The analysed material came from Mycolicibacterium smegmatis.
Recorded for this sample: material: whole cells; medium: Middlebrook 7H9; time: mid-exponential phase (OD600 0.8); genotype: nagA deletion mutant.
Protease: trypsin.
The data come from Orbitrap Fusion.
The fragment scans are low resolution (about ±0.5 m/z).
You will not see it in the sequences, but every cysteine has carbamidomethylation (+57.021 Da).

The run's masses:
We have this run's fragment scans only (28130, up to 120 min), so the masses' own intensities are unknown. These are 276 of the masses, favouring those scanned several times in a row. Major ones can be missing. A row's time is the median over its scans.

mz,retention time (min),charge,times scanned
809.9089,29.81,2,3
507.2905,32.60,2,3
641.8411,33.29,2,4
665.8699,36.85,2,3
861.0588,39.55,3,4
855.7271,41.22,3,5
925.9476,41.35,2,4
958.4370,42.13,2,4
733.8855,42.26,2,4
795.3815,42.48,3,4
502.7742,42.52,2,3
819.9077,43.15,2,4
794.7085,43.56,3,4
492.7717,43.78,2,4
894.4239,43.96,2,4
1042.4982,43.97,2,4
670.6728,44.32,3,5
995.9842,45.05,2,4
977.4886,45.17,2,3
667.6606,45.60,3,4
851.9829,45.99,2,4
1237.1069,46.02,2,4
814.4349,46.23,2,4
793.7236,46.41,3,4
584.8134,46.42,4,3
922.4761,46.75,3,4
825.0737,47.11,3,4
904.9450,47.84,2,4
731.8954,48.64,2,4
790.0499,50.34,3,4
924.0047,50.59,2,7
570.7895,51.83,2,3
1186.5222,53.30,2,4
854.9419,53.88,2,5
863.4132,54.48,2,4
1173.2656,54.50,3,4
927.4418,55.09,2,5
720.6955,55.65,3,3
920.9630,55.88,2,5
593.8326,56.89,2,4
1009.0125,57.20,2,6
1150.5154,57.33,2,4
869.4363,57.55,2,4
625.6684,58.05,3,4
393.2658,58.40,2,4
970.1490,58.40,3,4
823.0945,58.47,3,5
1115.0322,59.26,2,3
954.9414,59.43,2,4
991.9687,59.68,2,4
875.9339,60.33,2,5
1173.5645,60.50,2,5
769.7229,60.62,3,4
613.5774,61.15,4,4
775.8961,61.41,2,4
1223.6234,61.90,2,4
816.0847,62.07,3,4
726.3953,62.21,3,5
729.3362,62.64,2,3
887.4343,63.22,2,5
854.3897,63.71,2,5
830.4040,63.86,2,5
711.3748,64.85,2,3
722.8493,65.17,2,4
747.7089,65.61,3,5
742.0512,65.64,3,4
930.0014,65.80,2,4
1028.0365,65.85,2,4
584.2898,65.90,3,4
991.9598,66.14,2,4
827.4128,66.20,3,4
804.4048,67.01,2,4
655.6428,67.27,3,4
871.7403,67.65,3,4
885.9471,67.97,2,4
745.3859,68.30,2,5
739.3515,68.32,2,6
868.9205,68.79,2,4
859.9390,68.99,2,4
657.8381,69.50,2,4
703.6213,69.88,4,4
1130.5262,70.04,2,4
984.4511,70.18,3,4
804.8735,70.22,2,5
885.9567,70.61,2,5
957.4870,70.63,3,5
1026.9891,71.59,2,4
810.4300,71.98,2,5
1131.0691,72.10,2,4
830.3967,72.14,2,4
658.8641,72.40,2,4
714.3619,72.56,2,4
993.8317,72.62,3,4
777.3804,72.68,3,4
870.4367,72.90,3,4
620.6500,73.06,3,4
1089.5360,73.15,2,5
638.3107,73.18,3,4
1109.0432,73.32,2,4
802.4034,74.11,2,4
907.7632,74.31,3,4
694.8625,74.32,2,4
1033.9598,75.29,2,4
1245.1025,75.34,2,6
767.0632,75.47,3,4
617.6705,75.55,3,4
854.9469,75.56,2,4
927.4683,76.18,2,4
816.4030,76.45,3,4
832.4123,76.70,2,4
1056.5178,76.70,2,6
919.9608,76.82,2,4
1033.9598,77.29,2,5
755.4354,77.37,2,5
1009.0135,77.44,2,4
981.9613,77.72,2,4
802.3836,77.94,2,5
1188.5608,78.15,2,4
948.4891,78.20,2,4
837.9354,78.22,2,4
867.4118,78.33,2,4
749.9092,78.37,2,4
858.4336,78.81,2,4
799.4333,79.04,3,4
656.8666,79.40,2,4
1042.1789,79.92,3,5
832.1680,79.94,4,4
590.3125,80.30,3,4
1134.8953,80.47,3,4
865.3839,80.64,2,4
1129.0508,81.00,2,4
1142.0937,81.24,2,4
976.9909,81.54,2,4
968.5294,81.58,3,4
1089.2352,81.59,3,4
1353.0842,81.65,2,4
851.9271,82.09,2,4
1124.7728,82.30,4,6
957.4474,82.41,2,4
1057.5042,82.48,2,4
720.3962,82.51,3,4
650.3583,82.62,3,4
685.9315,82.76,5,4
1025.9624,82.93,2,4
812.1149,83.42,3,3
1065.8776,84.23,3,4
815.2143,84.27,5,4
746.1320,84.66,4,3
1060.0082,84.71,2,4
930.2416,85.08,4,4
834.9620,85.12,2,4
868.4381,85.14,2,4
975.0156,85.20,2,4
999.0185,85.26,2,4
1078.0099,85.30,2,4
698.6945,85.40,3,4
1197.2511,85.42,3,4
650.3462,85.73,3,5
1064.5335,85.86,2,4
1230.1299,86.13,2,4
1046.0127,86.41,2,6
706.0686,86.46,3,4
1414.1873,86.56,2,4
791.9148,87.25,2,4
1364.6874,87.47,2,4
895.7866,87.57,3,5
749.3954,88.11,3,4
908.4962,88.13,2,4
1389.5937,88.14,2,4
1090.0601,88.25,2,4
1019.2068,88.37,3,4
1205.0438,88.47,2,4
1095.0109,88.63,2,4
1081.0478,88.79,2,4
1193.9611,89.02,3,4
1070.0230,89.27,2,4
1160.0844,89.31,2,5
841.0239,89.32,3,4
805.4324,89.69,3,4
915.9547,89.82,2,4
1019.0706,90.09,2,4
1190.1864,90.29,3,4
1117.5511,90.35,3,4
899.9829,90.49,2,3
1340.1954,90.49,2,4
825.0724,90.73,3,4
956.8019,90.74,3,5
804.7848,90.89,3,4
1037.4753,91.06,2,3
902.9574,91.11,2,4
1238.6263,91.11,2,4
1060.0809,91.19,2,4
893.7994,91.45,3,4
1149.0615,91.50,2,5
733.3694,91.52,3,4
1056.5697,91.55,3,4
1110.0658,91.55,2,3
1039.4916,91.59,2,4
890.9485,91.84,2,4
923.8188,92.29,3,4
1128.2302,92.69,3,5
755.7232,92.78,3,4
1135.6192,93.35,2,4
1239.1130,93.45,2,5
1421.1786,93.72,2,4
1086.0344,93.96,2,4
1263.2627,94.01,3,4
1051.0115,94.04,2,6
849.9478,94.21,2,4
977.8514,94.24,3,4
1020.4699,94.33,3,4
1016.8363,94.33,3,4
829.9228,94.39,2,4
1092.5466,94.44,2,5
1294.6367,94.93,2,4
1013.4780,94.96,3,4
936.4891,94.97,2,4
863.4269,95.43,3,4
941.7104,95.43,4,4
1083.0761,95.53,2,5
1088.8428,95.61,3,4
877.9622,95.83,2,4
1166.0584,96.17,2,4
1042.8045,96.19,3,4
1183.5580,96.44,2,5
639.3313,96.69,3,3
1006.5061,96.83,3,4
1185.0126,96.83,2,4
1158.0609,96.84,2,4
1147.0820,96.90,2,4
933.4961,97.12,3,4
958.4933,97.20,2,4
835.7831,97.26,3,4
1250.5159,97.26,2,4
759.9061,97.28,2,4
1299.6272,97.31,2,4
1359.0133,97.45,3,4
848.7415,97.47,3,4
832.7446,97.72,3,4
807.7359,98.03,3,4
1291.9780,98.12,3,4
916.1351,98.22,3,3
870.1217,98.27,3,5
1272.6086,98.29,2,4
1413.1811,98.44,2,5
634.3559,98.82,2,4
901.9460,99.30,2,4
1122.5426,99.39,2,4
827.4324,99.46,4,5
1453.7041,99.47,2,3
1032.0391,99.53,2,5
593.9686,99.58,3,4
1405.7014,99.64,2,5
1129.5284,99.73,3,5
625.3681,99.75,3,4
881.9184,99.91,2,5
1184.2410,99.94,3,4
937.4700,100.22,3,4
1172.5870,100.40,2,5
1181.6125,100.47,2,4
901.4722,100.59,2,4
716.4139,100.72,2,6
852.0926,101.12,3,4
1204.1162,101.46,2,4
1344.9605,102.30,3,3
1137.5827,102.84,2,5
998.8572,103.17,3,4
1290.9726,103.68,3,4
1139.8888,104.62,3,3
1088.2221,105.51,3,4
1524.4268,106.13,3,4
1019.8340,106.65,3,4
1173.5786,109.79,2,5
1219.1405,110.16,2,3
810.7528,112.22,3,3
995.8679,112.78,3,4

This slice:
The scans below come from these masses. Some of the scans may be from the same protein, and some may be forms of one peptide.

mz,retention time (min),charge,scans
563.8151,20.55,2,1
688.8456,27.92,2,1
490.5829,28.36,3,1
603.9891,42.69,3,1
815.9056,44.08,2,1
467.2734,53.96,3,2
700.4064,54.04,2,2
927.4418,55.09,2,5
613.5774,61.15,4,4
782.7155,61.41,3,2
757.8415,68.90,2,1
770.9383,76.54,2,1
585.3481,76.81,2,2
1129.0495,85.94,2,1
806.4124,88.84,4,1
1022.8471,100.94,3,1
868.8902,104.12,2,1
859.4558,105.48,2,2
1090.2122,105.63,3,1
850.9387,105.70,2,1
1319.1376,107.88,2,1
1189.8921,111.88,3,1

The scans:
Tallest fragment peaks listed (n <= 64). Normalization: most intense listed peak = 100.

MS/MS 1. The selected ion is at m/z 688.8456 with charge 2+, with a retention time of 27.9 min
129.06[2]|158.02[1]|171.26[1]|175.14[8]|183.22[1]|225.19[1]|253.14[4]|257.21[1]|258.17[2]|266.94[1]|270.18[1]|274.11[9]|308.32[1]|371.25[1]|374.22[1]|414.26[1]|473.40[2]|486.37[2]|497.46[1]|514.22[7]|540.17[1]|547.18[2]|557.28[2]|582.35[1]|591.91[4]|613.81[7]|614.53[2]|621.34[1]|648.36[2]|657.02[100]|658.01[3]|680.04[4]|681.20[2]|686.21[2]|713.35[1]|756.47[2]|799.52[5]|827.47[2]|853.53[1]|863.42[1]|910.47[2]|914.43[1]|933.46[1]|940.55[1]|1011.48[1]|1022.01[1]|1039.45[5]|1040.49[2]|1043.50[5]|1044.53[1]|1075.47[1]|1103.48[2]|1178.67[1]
Candidate peptides:
* LREDIEAM(ox)EVR [confident]
Source protein: Peptide chain release factor 2 (prfB, A0QU58)
Annotated peaks:
y1	175.14
b2-NH3	253.14
y2	274.11
b4	514.22
p-H2O++	680.04
a7	799.52
b7	827.47
b9	1103.48

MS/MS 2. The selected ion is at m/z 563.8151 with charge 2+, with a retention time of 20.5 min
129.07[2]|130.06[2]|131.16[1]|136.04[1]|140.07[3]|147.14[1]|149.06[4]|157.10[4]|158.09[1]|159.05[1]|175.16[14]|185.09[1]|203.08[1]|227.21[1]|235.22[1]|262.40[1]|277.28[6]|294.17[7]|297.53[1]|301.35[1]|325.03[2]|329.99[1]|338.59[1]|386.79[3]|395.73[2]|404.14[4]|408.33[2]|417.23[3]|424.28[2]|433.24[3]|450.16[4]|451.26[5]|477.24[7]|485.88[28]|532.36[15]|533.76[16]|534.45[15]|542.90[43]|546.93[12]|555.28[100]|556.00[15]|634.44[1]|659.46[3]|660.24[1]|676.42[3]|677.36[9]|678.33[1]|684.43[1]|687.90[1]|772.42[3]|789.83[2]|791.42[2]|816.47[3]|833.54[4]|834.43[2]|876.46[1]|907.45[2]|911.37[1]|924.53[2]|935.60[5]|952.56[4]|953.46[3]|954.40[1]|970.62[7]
Candidate peptides:
* HRRPELYR [confident]
Source protein: NAD(+) synthase (MSMEI_6550, I7GG30)
Annotated peaks:
y1-H2O	157.10
y1	175.16
b2-NH3	277.28
b2	294.17
y6++	417.23
b3	450.16
y3	451.26
p-H2O++	555.28
b5	676.42
y5	677.36
y5 isotope	678.33
b6-NH3	772.42
y6-NH3	816.47
y6	833.54
y6 isotope	834.43
a7	924.53
b7-NH3	935.60
b7	952.56
b7 isotope	953.46

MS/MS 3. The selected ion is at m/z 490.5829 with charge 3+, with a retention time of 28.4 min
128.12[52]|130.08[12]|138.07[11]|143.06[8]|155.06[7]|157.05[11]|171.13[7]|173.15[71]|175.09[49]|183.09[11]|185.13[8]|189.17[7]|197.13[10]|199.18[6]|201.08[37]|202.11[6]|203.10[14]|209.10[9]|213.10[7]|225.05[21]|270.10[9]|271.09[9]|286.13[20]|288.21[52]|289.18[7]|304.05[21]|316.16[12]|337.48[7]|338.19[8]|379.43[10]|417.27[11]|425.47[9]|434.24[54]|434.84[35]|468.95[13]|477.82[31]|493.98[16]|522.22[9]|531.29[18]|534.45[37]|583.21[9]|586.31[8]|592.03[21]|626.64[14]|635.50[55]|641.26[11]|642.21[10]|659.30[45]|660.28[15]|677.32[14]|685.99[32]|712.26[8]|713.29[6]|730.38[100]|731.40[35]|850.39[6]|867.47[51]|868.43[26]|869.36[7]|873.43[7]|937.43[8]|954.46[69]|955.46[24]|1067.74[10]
Candidate peptides:
* VTSDLSHAQNELR [confident]
Source protein: Peptide chain release factor 2 (prfB, A0QU58)
Annotated peaks:
y1-H2O	157.05
a2	173.15
y1	175.09
b2-H2O	183.09
b2	201.08
y3++	209.10
b3-H2O or y2-H2O	270.10
y2-NH3 or b3-NH3	271.09
y2	288.21
y3	417.27
y7++	434.24
y8-H2O++	468.95
y8++	477.82
y4	531.29
y9++	534.45
y10++ or b11++	592.03
y11++	635.50
y5-H2O	641.26
y5	659.30
y5 isotope	660.28
y12-NH3++ or y12-H2O++	677.32
y12++	685.99
y6	730.38
y6 isotope	731.40
y7-NH3	850.39
y7	867.47
y7 isotope	868.43
y8-NH3	937.43
y8	954.46
y8 isotope	955.46

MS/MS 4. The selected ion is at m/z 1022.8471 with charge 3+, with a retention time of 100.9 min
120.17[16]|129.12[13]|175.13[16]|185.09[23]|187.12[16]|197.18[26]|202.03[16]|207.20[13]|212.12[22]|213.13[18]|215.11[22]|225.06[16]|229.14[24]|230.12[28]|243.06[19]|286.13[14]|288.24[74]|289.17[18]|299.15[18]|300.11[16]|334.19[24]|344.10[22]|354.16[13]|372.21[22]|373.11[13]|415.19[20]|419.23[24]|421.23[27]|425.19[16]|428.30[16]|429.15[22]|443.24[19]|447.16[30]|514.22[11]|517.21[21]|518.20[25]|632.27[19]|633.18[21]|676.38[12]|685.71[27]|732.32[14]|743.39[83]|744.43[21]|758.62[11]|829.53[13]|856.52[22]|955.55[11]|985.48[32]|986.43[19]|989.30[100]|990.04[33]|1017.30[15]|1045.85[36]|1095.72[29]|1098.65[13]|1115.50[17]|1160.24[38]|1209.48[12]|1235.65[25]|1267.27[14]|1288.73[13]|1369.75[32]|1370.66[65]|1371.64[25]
Candidate peptides:
* QTSFADVEVLPVVETTDHIEIPENDIR [confident]
Source protein: Peptide chain release factor 2 (prfB, A0QU58)
Annotated peaks:
immonium F	120.17
y1	175.13
a2 or y3++	202.03
b2-H2O	212.12
b2	230.12
y2	288.24
b3-H2O	299.15
y6++	372.21
b4-NH3	447.16
y4 or b5-H2O	517.21
b5-NH3	518.20
b6-H2O	632.27
b7-NH3	732.32
y6	743.39
y6 isotope	744.43
y7	856.52
y8	985.48
y8 isotope	986.43
y17++	989.30
y18++	1045.85
y9	1098.65
y21++	1209.48
y10	1235.65

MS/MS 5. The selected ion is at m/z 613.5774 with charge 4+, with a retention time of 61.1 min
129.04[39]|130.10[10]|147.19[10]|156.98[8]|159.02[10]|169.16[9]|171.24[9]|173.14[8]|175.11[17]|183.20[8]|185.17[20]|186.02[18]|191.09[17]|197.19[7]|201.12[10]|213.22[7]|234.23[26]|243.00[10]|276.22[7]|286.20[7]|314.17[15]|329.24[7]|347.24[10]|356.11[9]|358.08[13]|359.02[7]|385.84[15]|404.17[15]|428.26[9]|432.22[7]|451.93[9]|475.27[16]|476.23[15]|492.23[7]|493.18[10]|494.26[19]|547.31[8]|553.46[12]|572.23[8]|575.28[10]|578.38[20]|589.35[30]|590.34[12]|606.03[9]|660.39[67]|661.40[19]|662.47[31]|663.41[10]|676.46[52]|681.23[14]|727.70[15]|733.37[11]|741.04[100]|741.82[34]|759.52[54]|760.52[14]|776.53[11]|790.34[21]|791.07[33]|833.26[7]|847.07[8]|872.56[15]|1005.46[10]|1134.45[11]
Candidate peptides:
* AFKEVEEHQGPVEVLVANAGISK [confident]
Source protein: 3-oxoacyl-[acyl-carrier-protein] reductase MabA (mabA, P71534)
Annotated peaks:
y1-H2O	129.04
y1	147.19
a2	191.09
b2-H2O	201.12
y2	234.23
y3 or b3	347.24
y4	404.17
y5	475.27
a5	547.31
b5	575.28
b10++	578.38
y6	589.35
y6 isotope	590.34
y7	660.39
y7 isotope	661.40
b12++	676.46
b13++	741.04
y8	759.52
y8 isotope	760.52
b14++	790.34
b15++	847.07
y9	872.56

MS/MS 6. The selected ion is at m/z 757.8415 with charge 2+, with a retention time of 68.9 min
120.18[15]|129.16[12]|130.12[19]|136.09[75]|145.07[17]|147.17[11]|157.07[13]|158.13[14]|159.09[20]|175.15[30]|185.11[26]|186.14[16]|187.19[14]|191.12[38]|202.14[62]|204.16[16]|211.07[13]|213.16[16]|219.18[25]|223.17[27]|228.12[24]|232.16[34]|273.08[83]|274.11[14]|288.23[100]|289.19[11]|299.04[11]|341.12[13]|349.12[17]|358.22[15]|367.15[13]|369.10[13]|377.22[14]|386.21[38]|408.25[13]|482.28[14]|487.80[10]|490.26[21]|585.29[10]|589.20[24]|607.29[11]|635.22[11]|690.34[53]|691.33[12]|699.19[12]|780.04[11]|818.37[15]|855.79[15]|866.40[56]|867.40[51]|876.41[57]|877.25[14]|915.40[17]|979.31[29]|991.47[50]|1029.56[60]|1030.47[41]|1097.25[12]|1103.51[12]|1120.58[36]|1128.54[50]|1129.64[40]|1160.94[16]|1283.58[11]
Candidate peptides:
* SGSYEDWTVSDLR [confident]
Source protein: Rho termination factor-like N-terminal domain-containing protein (MSMEI_1745, I7FYT4)
Annotated peaks:
immonium Y	136.09
b2	145.07
y1-H2O	157.07
y1-NH3	158.13
immonium W	159.09
y1	175.15
a3	204.16
b3	232.16
y2	288.23
a4	367.15
b4-H2O	377.22
y3-NH3	386.21
y4	490.26
y5	589.20
y6	690.34
y6 isotope	691.33
y7	876.41
y7 isotope	877.25
y8	991.47
y9-NH3	1103.51
y9	1120.58
y10	1283.58

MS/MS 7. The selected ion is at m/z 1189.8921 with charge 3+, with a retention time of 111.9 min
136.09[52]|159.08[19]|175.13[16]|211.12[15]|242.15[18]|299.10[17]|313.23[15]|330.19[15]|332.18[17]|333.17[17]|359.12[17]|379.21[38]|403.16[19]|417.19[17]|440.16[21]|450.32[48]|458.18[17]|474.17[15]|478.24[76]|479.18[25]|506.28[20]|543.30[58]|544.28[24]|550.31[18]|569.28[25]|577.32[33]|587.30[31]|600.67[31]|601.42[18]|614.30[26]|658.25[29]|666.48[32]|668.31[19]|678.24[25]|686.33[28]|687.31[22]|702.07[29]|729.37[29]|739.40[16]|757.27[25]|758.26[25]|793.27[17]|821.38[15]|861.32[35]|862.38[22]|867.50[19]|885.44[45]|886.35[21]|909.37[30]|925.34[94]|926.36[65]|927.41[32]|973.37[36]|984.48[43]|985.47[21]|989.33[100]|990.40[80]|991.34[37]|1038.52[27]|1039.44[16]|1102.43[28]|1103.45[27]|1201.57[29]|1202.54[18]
Candidate peptides:
* VGTAEEVAGAVSFLASEDASYIAGAVIPVDGGM(ox)GM(ox)GH [probable]
Source protein: 3-oxoacyl-[acyl-carrier-protein] reductase MabA (mabA, P71534)
Annotated peaks:
immonium Y	136.09
b8++	379.21
y4	417.19
b5-H2O	440.16
b5	458.18
b6-H2O	569.28
b6	587.30
y12++	601.42
b14++	666.48
b7-H2O	668.31
y7	678.24
b7	686.33
a8	729.37
b8-H2O	739.40
b8	757.27
y8	793.27
b18++ or b10-H2O	867.50
b10	885.44
b10 isotope	886.35
b11	984.48
b11 isotope	985.47
y10	989.33
y10 isotope	990.40
y11	1102.43
y12	1201.57
y12 isotope	1202.54

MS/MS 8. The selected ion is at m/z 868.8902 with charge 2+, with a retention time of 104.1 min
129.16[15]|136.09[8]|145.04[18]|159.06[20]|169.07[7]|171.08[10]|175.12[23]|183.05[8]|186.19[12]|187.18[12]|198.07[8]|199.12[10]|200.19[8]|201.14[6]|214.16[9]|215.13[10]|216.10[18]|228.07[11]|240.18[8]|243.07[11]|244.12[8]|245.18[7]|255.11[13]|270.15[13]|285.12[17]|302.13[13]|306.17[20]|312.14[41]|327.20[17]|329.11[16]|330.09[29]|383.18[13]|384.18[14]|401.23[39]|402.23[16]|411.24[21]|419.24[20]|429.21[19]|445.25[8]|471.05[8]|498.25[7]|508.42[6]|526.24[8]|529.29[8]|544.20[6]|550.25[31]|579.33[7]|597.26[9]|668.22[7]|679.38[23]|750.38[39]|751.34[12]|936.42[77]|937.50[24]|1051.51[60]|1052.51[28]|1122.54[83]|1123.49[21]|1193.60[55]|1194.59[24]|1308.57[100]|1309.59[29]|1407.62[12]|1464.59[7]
Candidate peptides:
* SGAGGVDAADWAEMLMR [confident]
Source protein: Peptide chain release factor 2 (prfB, A0QU58)
Annotated peaks:
b2	145.04
immonium W	159.06
y1	175.12
b3-H2O	198.07
b3-NH3	199.12
b3	216.10
b4-H2O	255.11
a5	302.13
y2	306.17
b5-H2O	312.14
b5	330.09
y3-H2O or a6	401.23
b6-H2O	411.24
y3	419.24
b6	429.21
b7-H2O	526.24
b7	544.20
y4	550.25
b8-H2O or y10++	597.26
b9-H2O	668.22
y5	679.38
y6	750.38
y6 isotope	751.34
y7	936.42
y7 isotope	937.50
y8	1051.51
y8 isotope	1052.51
y9	1122.54
y9 isotope	1123.49
y10	1193.60
y10 isotope	1194.59
y11	1308.57
y11 isotope	1309.59
y12	1407.62
y13	1464.59

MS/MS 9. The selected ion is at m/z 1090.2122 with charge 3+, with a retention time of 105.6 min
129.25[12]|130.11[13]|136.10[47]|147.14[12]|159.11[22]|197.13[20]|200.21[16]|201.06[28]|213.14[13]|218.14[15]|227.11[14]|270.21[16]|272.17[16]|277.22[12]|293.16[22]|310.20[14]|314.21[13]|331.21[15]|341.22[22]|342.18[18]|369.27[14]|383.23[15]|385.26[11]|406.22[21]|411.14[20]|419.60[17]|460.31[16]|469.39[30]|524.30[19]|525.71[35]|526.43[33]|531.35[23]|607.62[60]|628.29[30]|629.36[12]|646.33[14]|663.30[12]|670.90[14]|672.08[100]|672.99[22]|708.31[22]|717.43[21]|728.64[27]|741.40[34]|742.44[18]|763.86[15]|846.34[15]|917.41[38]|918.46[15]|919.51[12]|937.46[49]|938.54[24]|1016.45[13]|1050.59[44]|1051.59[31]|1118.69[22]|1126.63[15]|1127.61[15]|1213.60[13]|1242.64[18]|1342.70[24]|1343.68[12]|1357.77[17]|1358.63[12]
Candidate peptides:
* QRLDDLPVLYELAAEAGGPDEVAEADAELAK [confident]
Source protein: Peptide chain release factor 2 (prfB, A0QU58)
Annotated peaks:
y1-NH3	130.11
immonium Y	136.10
y1	147.14
y2	218.14
y3-NH3	314.21
y3	331.21
y4	460.31
b8++	469.39
b9++	525.71
y5	531.35
b10++	607.62
b5	628.29
y6	646.33
b11++	672.08
y7	717.43
b12++	728.64
b6	741.40
b6 isotope	742.44
y8	846.34
y9	917.41
y9 isotope	918.46
b8	937.46
b8 isotope	938.54
y10	1016.45
b9	1050.59
b9 isotope	1051.59
b10	1213.60
y12-H2O	1242.64
b11	1342.70
b11 isotope	1343.68
y13	1357.77
y13 isotope	1358.63

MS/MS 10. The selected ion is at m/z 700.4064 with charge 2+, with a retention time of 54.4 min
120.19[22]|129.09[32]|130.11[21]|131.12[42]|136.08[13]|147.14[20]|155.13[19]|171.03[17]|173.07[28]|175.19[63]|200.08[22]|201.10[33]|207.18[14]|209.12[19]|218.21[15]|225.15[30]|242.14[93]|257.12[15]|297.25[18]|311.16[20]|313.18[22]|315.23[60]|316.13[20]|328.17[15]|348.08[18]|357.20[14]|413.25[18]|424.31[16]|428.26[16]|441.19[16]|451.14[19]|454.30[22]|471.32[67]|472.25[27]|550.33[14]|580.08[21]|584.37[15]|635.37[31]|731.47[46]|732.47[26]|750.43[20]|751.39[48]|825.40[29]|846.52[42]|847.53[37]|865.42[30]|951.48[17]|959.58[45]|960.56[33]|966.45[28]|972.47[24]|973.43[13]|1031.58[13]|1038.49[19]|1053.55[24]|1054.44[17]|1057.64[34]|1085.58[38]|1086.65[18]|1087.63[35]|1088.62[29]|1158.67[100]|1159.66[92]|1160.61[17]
Candidate peptides:
* IQAGALDFIPAKR [confident]
Source protein: 3-oxoacyl-[acyl-carrier-protein] reductase MabA (mabA, P71534)
Annotated peaks:
immonium F	120.19
y1	175.19
b2-NH3	225.15
b2	242.14
b3	313.18
y3-NH3	357.20
a5	413.25
b5-NH3	424.31
b5	441.19
y4-NH3	454.30
y4	471.32
y4 isotope	472.25
y11++	580.08
y5	584.37
y6	731.47
y6 isotope	732.47
y7	846.52
y8	959.58
y8 isotope	960.56
y10	1087.63
y10 isotope	1088.62
y11	1158.67
y11 isotope	1159.66

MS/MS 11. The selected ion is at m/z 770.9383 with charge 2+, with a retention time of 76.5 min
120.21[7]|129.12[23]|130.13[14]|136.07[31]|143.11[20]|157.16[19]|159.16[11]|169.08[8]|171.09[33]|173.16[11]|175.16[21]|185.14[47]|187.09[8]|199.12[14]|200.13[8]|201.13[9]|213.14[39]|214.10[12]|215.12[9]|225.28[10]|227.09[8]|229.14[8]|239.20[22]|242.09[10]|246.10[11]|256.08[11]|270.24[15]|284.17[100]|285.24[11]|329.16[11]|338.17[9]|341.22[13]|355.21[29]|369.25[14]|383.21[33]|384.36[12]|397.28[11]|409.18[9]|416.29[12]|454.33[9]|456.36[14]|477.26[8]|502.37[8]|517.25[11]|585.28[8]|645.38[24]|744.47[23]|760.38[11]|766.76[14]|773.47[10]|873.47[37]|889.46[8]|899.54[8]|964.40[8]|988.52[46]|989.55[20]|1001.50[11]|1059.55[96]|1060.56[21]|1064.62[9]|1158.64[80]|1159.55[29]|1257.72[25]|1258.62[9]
Candidate peptides:
* GILVVADEVQTGIAR [confident]
Source protein: (S)-3-amino-2-methylpropionate transaminase (gabT, A0R6V5)
Annotated peaks:
a2	143.11
y1-H2O	157.16
b2	171.09
y1	175.16
y2-NH3	229.14
y2	246.10
b3	284.17
y3-H2O	341.22
a4	355.21
b4	383.21
b4 isotope	384.36
y4	416.29
a5	454.33
y5	517.25
y6	645.38
y7	744.47
y8	873.47
y9	988.52
y9 isotope	989.55
y10	1059.55
y10 isotope	1060.56
y11	1158.64
y11 isotope	1159.55
y12	1257.72
y12 isotope	1258.62

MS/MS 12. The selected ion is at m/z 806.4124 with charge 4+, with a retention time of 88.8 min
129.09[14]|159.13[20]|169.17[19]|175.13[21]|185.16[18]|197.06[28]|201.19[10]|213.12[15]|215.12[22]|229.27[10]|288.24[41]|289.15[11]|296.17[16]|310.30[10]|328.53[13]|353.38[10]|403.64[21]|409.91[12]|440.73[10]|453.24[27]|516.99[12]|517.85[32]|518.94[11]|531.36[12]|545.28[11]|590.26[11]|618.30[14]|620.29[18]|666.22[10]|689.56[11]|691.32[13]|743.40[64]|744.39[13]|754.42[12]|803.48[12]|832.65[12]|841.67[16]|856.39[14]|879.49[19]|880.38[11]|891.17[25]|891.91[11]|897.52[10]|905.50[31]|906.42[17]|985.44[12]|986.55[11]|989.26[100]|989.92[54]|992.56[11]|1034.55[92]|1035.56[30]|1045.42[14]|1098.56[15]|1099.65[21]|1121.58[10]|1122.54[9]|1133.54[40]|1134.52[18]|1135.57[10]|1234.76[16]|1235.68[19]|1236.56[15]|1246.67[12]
Compared with scan 4, the neutral mass is about 156.10 Da heavier. Recurring here: that scan's y1, y2, y6, y7, y8, y9, y10 and y17++.
Candidate peptides:
* RQTSFADVEVLPVVETTDHIEIPENDIR [confident]
Source protein: Peptide chain release factor 2 (prfB, A0QU58)
Annotated peaks:
a1	129.09
y1	175.13
y2	288.24
b7++	403.64
b8++	453.24
b9++	517.85
b5	620.29
b6	691.32
y6	743.40
y6 isotope	744.39
y14++	841.67
y7	856.39
y15++	891.17
b8	905.50
b8 isotope	906.42
y8	985.44
y17++	989.26
b9	1034.55
b9 isotope	1035.56
y9	1098.56
b10	1133.54
b10 isotope	1134.52
y10	1235.68
y10 isotope	1236.56
b11	1246.67

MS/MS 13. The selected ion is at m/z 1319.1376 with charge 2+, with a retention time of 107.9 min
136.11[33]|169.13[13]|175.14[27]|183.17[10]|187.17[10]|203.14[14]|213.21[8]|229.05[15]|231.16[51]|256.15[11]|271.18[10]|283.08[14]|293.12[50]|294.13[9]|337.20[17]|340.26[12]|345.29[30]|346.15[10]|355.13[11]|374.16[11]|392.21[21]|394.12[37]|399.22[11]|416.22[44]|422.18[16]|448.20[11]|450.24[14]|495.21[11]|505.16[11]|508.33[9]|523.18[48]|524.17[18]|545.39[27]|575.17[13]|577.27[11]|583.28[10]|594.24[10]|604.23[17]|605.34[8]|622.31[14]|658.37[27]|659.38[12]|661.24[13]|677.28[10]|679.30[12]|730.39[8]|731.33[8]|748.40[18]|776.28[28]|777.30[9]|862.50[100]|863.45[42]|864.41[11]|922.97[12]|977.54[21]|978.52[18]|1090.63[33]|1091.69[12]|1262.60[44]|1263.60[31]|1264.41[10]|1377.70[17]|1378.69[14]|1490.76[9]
Candidate peptides:
* TEYEVGNPASVLDGDIDGFLEAGIR [confident]
Source protein: Peptide chain release factor 2 (prfB, A0QU58)
Annotated peaks:
immonium Y	136.11
y1	175.14
a2	203.14
b2-H2O	213.21
b2	231.16
y2-NH3	271.18
y3	345.29
b3	394.12
y4-NH3	399.22
y4	416.22
a4	495.21
b4-H2O	505.16
b4	523.18
b4 isotope	524.17
y5	545.39
a5	594.24
b5-H2O	604.23
b5-H2O isotope	605.34
b5	622.31
y6	658.37
y6 isotope	659.38
b6-H2O	661.24
b6	679.30
b7-NH3	776.28
b7-NH3 isotope	777.30
y8	862.50
y8 isotope	863.45
y18++	922.97
y9	977.54
y10	1090.63
y10 isotope	1091.69
y12	1262.60
y12 isotope	1263.60
y13	1377.70
y13 isotope	1378.69
y14	1490.76

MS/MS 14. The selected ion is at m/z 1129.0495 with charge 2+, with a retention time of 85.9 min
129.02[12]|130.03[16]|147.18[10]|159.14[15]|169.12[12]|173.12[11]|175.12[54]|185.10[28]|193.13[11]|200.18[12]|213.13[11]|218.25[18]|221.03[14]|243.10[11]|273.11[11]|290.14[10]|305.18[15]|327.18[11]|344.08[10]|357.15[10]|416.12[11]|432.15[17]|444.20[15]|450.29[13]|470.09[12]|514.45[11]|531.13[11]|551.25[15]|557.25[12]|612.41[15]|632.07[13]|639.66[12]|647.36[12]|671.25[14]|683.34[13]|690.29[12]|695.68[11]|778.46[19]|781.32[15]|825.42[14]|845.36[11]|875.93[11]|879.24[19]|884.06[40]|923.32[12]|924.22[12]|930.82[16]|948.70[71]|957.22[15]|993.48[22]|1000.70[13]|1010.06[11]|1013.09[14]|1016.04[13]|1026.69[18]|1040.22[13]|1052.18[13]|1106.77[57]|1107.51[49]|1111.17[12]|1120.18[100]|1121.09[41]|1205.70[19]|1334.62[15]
Candidate peptides:
* MTEERFEEVINTNLTGAFR [confident]
Source protein: 3-oxoacyl-[acyl-carrier-protein] reductase MabA (mabA, P71534)
Annotated peaks:
y1	175.12
y2-NH3	305.18
b3-H2O	344.08
y4-H2O	432.15
y4	450.29
y5	551.25
b5	647.36
y7	778.46
y8	879.24
y15++	884.06
b7	923.32
y16++	948.70
y9	993.48
y17++	1013.09
b8	1052.18
y10	1106.77
p-H2O++	1120.18
y11	1205.70
y12	1334.62

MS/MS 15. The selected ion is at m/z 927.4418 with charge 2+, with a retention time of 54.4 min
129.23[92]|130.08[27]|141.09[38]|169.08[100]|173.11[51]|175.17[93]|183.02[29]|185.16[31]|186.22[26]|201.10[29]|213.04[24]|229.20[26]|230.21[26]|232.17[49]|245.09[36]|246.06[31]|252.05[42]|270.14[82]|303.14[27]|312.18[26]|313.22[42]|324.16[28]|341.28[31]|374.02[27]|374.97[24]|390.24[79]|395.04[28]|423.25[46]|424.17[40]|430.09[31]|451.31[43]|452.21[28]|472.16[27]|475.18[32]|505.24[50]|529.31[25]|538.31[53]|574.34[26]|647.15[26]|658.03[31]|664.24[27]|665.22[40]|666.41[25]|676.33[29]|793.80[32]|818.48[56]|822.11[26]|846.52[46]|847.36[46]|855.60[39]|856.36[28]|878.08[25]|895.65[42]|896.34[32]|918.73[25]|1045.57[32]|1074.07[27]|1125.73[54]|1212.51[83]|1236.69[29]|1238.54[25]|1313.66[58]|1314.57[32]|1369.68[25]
Candidate peptides:
* VTPATATSTEDDVDYLR [confident]
Source protein: NAD(+) synthase (MSMEI_6550, I7GG30)
Annotated peaks:
a2	173.11
y1	175.17
b2-H2O	183.02
b2	201.10
a3	270.14
y3	451.31
y5	665.22
y16++	878.08
y7	895.65
p-H2O++	918.73
y9	1125.73
y10	1212.51
y11	1313.66
y11 isotope	1314.57

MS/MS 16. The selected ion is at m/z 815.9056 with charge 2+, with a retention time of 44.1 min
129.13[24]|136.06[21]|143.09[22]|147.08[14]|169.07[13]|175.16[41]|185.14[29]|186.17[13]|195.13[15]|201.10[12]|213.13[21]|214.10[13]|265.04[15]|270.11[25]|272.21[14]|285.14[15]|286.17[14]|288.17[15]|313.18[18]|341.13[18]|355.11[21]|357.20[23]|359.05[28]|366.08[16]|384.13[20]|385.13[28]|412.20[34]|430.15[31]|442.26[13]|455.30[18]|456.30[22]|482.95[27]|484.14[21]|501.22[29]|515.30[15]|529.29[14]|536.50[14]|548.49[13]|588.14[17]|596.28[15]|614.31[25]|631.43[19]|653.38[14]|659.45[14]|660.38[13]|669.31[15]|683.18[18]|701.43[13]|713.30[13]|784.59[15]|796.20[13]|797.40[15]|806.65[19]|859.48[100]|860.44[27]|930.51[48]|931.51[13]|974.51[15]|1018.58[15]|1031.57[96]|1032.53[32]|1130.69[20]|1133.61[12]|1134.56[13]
Candidate peptides:
* LSYM(ox)GQM(ox)STVLGRR [unlikely]
Source protein: 3-oxoacyl-[acyl-carrier-protein] synthase 2 (MSMEG_1204, A0QRQ7), if the peptide is right
Annotated peaks:
immonium Y	136.06
y1	175.16
b2	201.10
y6	701.43
b8	930.51
b8 isotope	931.51
b9	1031.57
b9 isotope	1032.53
b10	1130.69

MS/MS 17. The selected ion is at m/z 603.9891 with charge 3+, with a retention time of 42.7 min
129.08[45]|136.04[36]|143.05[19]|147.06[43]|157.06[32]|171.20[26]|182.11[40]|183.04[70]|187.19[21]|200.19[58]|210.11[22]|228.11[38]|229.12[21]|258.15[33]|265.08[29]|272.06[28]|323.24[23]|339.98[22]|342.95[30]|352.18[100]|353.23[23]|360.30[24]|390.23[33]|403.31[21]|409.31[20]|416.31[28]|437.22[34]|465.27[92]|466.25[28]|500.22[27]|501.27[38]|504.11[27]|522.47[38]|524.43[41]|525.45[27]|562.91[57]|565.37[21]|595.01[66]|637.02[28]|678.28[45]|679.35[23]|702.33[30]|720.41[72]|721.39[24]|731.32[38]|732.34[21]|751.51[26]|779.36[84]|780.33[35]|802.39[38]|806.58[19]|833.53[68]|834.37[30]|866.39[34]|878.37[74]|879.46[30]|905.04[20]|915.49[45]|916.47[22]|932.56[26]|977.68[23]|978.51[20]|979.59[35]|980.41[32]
Candidate peptides:
* LTHIPTGIVVTCQNEK [confident]
Source protein: Peptide chain release factor 2 (prfB, A0QU58)
Annotated peaks:
y1-H2O	129.08
y1	147.06
a2	187.19
b3	352.18
b3 isotope	353.23
y3	390.23
b4	465.27
b4 isotope	466.25
y4-H2O	500.22
y10-H2O++	565.37
y5	678.28
y5 isotope	679.35
b7	720.41
b7 isotope	721.39
y6	779.36
y6 isotope	780.33
b8	833.53
b8 isotope	834.37
y7	878.37
y7 isotope	879.46
b9	932.56

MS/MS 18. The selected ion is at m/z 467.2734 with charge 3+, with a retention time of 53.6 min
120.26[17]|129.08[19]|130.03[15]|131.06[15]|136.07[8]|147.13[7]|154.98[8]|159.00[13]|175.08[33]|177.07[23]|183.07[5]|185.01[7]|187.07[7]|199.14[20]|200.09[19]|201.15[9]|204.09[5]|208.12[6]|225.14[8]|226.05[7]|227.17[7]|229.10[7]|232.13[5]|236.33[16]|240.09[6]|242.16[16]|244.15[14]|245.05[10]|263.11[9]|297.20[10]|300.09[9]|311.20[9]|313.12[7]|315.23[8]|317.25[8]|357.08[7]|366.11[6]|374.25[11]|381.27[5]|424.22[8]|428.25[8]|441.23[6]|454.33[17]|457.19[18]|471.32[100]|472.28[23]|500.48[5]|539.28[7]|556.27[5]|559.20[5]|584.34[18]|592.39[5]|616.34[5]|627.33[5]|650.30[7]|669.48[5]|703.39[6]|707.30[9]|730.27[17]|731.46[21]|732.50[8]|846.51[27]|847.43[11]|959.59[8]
Same neutral mass as scan 10, in a different charge state. The peaks in common include that scan's b3, b5, y1, y4, y5, y6, y7 and y8.
Candidate peptides:
* IQAGALDFIPAKR [confident]
Source protein: 3-oxoacyl-[acyl-carrier-protein] reductase MabA (mabA, P71534)
Annotated peaks:
y1	175.08
b2-NH3	225.14
y4++	236.33
b2	242.16
b3	313.12
y3	374.25
b5	441.23
y4-NH3	454.33
y4	471.32
y4 isotope	472.28
y5	584.34
b7	669.48
y6	731.46
y6 isotope	732.50
y7	846.51
y7 isotope	847.43
y8	959.59

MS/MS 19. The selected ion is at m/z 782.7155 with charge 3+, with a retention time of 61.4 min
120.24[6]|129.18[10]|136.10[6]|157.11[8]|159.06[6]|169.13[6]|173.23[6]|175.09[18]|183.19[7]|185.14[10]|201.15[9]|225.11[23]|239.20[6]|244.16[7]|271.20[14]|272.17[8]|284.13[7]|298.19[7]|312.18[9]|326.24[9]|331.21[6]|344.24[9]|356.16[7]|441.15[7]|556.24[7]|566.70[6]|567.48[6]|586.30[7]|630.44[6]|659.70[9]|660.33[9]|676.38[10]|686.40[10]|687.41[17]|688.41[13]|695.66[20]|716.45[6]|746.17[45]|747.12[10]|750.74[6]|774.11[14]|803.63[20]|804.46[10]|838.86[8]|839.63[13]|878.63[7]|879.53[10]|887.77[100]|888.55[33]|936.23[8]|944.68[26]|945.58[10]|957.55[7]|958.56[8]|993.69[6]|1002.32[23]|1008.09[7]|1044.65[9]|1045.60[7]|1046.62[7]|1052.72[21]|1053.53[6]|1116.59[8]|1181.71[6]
Candidate peptides:
* (ac)-TVTDNPADTAGEATAGRPAFVSR [confident]
Source protein: 3-oxoacyl-[acyl-carrier-protein] reductase MabA (mabA, P71534)
Annotated peaks:
immonium F	120.24
y1-H2O	157.11
y1	175.09
b2-H2O	225.11
y2-H2O	244.16
b3-H2O	326.24
b3 or y3-NH3	344.24
b4-H2O	441.15
b5-NH3	556.24
y11++	566.70
y13++	660.33
y6	676.38
y14-H2O++	686.40
y14++	695.66
y15++	746.17
y16++	803.63
y17++	838.86
y18-H2O++	878.63
y18++	887.77
y19++	944.68
b9	957.55
y20++	1002.32
y10-NH3	1044.65
y10-NH3 isotope	1045.60
y21++	1052.72

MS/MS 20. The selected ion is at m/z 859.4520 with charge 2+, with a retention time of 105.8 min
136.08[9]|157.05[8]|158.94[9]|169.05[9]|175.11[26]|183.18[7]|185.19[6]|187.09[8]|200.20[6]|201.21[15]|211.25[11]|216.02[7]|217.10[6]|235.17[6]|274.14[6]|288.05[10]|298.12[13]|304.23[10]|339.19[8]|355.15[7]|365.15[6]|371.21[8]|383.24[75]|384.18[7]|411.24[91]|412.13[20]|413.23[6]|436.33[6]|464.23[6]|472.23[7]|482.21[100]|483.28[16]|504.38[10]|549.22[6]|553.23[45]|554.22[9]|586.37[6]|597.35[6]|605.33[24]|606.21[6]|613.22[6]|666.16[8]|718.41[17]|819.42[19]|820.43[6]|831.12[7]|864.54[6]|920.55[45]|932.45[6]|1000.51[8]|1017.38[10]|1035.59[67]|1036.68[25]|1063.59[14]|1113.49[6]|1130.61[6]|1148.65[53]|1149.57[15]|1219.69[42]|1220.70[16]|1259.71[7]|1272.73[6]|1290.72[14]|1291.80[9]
Candidate peptides:
* QADIAALDTTLTTVER [confident]
Source protein: Peptide chain release factor 2 (prfB, A0QU58)
Annotated peaks:
y1-H2O	157.05
y1	175.11
b2-NH3	183.18
b2	200.20
b3-NH3	298.12
y2	304.23
b4-NH3	411.24
b4-NH3 isotope	412.13
b5-NH3	482.21
b5-NH3 isotope	483.28
y4	504.38
b6-NH3	553.23
b6-NH3 isotope	554.22
y5	605.33
y5 isotope	606.21
y6	718.41
y7	819.42
y7 isotope	820.43
y8	920.55
b10	1000.51
y9	1035.59
y9 isotope	1036.68
b11	1113.49
y10-H2O	1130.61
y10	1148.65
y10 isotope	1149.57
y11	1219.69
y11 isotope	1220.70
y12-H2O	1272.73
y12	1290.72
y12 isotope	1291.80

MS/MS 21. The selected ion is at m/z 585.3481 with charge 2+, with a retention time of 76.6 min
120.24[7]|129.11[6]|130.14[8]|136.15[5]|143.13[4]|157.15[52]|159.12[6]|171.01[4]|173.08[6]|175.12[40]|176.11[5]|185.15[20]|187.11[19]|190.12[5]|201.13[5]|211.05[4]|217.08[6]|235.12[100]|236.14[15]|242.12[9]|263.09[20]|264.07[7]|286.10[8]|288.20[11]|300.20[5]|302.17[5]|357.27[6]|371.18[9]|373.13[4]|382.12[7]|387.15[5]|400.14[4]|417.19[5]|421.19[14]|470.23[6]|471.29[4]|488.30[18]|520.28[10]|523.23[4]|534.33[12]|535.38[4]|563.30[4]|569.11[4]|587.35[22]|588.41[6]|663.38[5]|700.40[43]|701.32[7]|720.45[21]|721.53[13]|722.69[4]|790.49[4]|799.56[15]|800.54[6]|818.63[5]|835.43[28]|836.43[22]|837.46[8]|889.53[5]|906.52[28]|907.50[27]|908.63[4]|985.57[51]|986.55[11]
Candidate peptides:
* AIGEVIVAELR [confident]
Source protein: (S)-3-amino-2-methylpropionate transaminase (gabT, A0R6V5)
Annotated peaks:
a2	157.15
y1	175.12
b2	185.15
b3	242.12
y2	288.20
b4	371.18
y3	417.19
y4	488.30
y5	587.35
y5 isotope	588.41
y6	700.40
y6 isotope	701.32
y7	799.56
y7 isotope	800.54
y9	985.57
y9 isotope	986.55

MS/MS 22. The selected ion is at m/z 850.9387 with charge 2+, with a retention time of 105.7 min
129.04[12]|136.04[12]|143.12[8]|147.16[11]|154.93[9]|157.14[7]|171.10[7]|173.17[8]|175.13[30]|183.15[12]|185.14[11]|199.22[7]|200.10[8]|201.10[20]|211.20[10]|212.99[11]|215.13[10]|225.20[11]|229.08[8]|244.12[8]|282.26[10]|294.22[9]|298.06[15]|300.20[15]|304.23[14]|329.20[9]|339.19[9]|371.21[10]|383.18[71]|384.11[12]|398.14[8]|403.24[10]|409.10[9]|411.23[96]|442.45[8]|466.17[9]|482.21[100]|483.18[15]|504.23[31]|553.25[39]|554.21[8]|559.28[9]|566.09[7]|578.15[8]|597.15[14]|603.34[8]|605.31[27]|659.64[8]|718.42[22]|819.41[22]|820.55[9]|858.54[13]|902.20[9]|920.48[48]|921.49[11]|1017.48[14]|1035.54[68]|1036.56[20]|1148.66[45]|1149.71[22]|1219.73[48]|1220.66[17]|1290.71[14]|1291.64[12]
Compared with scan 20, this peptide measures about 17.03 Da lighter. The peaks in common include that scan's y5, y6, y7, y8, y9, y10, y11 and y12. Shifted by that mass: scan 20's b2 to 183.15.
Candidate peptides:
* (pyro)-QADIAALDTTLTTVER [confident]
Source protein: Peptide chain release factor 2 (prfB, A0QU58)
Annotated peaks:
y1-H2O	157.14
y1	175.13
b2	183.15
b3	298.06
y2	304.23
a4	383.18
y3	403.24
b4	411.23
b5	482.21
b5 isotope	483.18
y4	504.23
b6	553.25
b6 isotope	554.21
y10-H2O++	566.09
y5	605.31
y6	718.42
y7	819.41
y7 isotope	820.55
y8	920.48
y8 isotope	921.49
y9-H2O	1017.48
y9	1035.54
y9 isotope	1036.56
y10	1148.66
y10 isotope	1149.71
y11	1219.73
y11 isotope	1220.66
y12	1290.71
y12 isotope	1291.64

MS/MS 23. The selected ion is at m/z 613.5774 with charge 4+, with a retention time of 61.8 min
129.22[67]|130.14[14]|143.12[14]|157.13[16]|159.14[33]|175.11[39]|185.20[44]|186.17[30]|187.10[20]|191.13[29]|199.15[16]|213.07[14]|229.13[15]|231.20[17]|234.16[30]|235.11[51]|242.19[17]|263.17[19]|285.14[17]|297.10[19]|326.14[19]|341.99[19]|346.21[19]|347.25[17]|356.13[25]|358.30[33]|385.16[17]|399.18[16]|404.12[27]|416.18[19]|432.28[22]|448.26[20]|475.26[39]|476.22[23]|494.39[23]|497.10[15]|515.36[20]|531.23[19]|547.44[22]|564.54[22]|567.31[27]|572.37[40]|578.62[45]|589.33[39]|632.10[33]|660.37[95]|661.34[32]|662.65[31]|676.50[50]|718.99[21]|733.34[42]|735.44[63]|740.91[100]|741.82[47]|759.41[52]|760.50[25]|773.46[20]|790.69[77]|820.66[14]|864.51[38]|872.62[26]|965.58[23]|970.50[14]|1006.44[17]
The same precursor as scan 5. The peaks in common include that scan's b14++, y2, y4, y5, y6, y7, y8 and y9.
Candidate peptides:
* AFKEVEEHQGPVEVLVANAGISK [confident]
Source protein: 3-oxoacyl-[acyl-carrier-protein] reductase MabA (mabA, P71534)
Annotated peaks:
a2	191.13
y2	234.16
y3 or b3	347.25
y4	404.12
a4	448.26
y5	475.26
b10++	578.62
y6	589.33
y7	660.37
y7 isotope	661.34
b12++	676.50
b13++	740.91
y8	759.41
y8 isotope	760.50
b14++	790.69
y9	872.62
b8	970.50

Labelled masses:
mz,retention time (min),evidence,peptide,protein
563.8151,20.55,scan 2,HRRPELYR,NAD(+) synthase (I7GG30)
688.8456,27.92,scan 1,LREDIEAM(ox)EVR,prfB
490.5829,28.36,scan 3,VTSDLSHAQNELR,prfB
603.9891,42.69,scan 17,LTHIPTGIVVTCQNEK,prfB
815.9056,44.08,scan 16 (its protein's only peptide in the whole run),LSYM(ox)GQM(ox)STVLGRR (only a guess),"3-oxoacyl-[acyl-carrier-protein] synthase 2 (A0QRQ7), if the peptide is right (rests on one peptide)"
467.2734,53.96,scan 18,IQAGALDFIPAKR,mabA
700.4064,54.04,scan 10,IQAGALDFIPAKR,mabA
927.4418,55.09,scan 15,VTPATATSTEDDVDYLR,NAD(+) synthase (I7GG30)
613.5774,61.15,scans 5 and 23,AFKEVEEHQGPVEVLVANAGISK,mabA
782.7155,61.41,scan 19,(ac)-TVTDNPADTAGEATAGRPAFVSR,mabA
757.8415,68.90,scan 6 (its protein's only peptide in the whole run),SGSYEDWTVSDLR,Rho termination factor-like N-terminal domain-containing protein (I7FYT4) (rests on one peptide)
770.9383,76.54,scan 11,GILVVADEVQTGIAR,gabT
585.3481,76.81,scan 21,AIGEVIVAELR,gabT
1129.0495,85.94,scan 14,MTEERFEEVINTNLTGAFR,mabA
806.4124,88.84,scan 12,RQTSFADVEVLPVVETTDHIEIPENDIR,prfB
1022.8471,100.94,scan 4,QTSFADVEVLPVVETTDHIEIPENDIR,prfB
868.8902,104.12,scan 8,SGAGGVDAADWAEMLMR,prfB
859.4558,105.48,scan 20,QADIAALDTTLTTVER,prfB
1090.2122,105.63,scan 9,QRLDDLPVLYELAAEAGGPDEVAEADAELAK,prfB
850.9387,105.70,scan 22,(pyro)-QADIAALDTTLTTVER,prfB
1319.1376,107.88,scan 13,TEYEVGNPASVLDGDIDGFLEAGIR,prfB
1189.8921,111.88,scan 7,VGTAEEVAGAVSFLASEDASYIAGAVIPVDGGM(ox)GM(ox)GH,mabA

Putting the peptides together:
- Scans 1, 3, 4, 8, 9, 12, 13, 17, 20 and 22: 9 peptides of Peptide chain release factor 2 (prfB, A0QU58). These scans cover residues 6-21, 54-66, 73-114, 132-148, 211-238, 261-276 and 336-360 of its 368 residues.
- Scans 2 and 15: 2 peptides of NAD(+) synthase (MSMEI_6550, I7GG30). These scans cover residues 238-262 of its 264 residues.
- Scans 5, 7, 10, 14, 18, 19 and 23: 5 peptides of 3-oxoacyl-[acyl-carrier-protein] reductase MabA (mabA, P71534). These scans cover residues 2-24, 79-101, 108-126 and 206-255 of its 255 residues.
- Scans 11 and 21: 2 peptides of (S)-3-amino-2-methylpropionate transaminase (gabT, A0R6V5). These scans cover residues 260-274 and 353-363 of its 450 residues.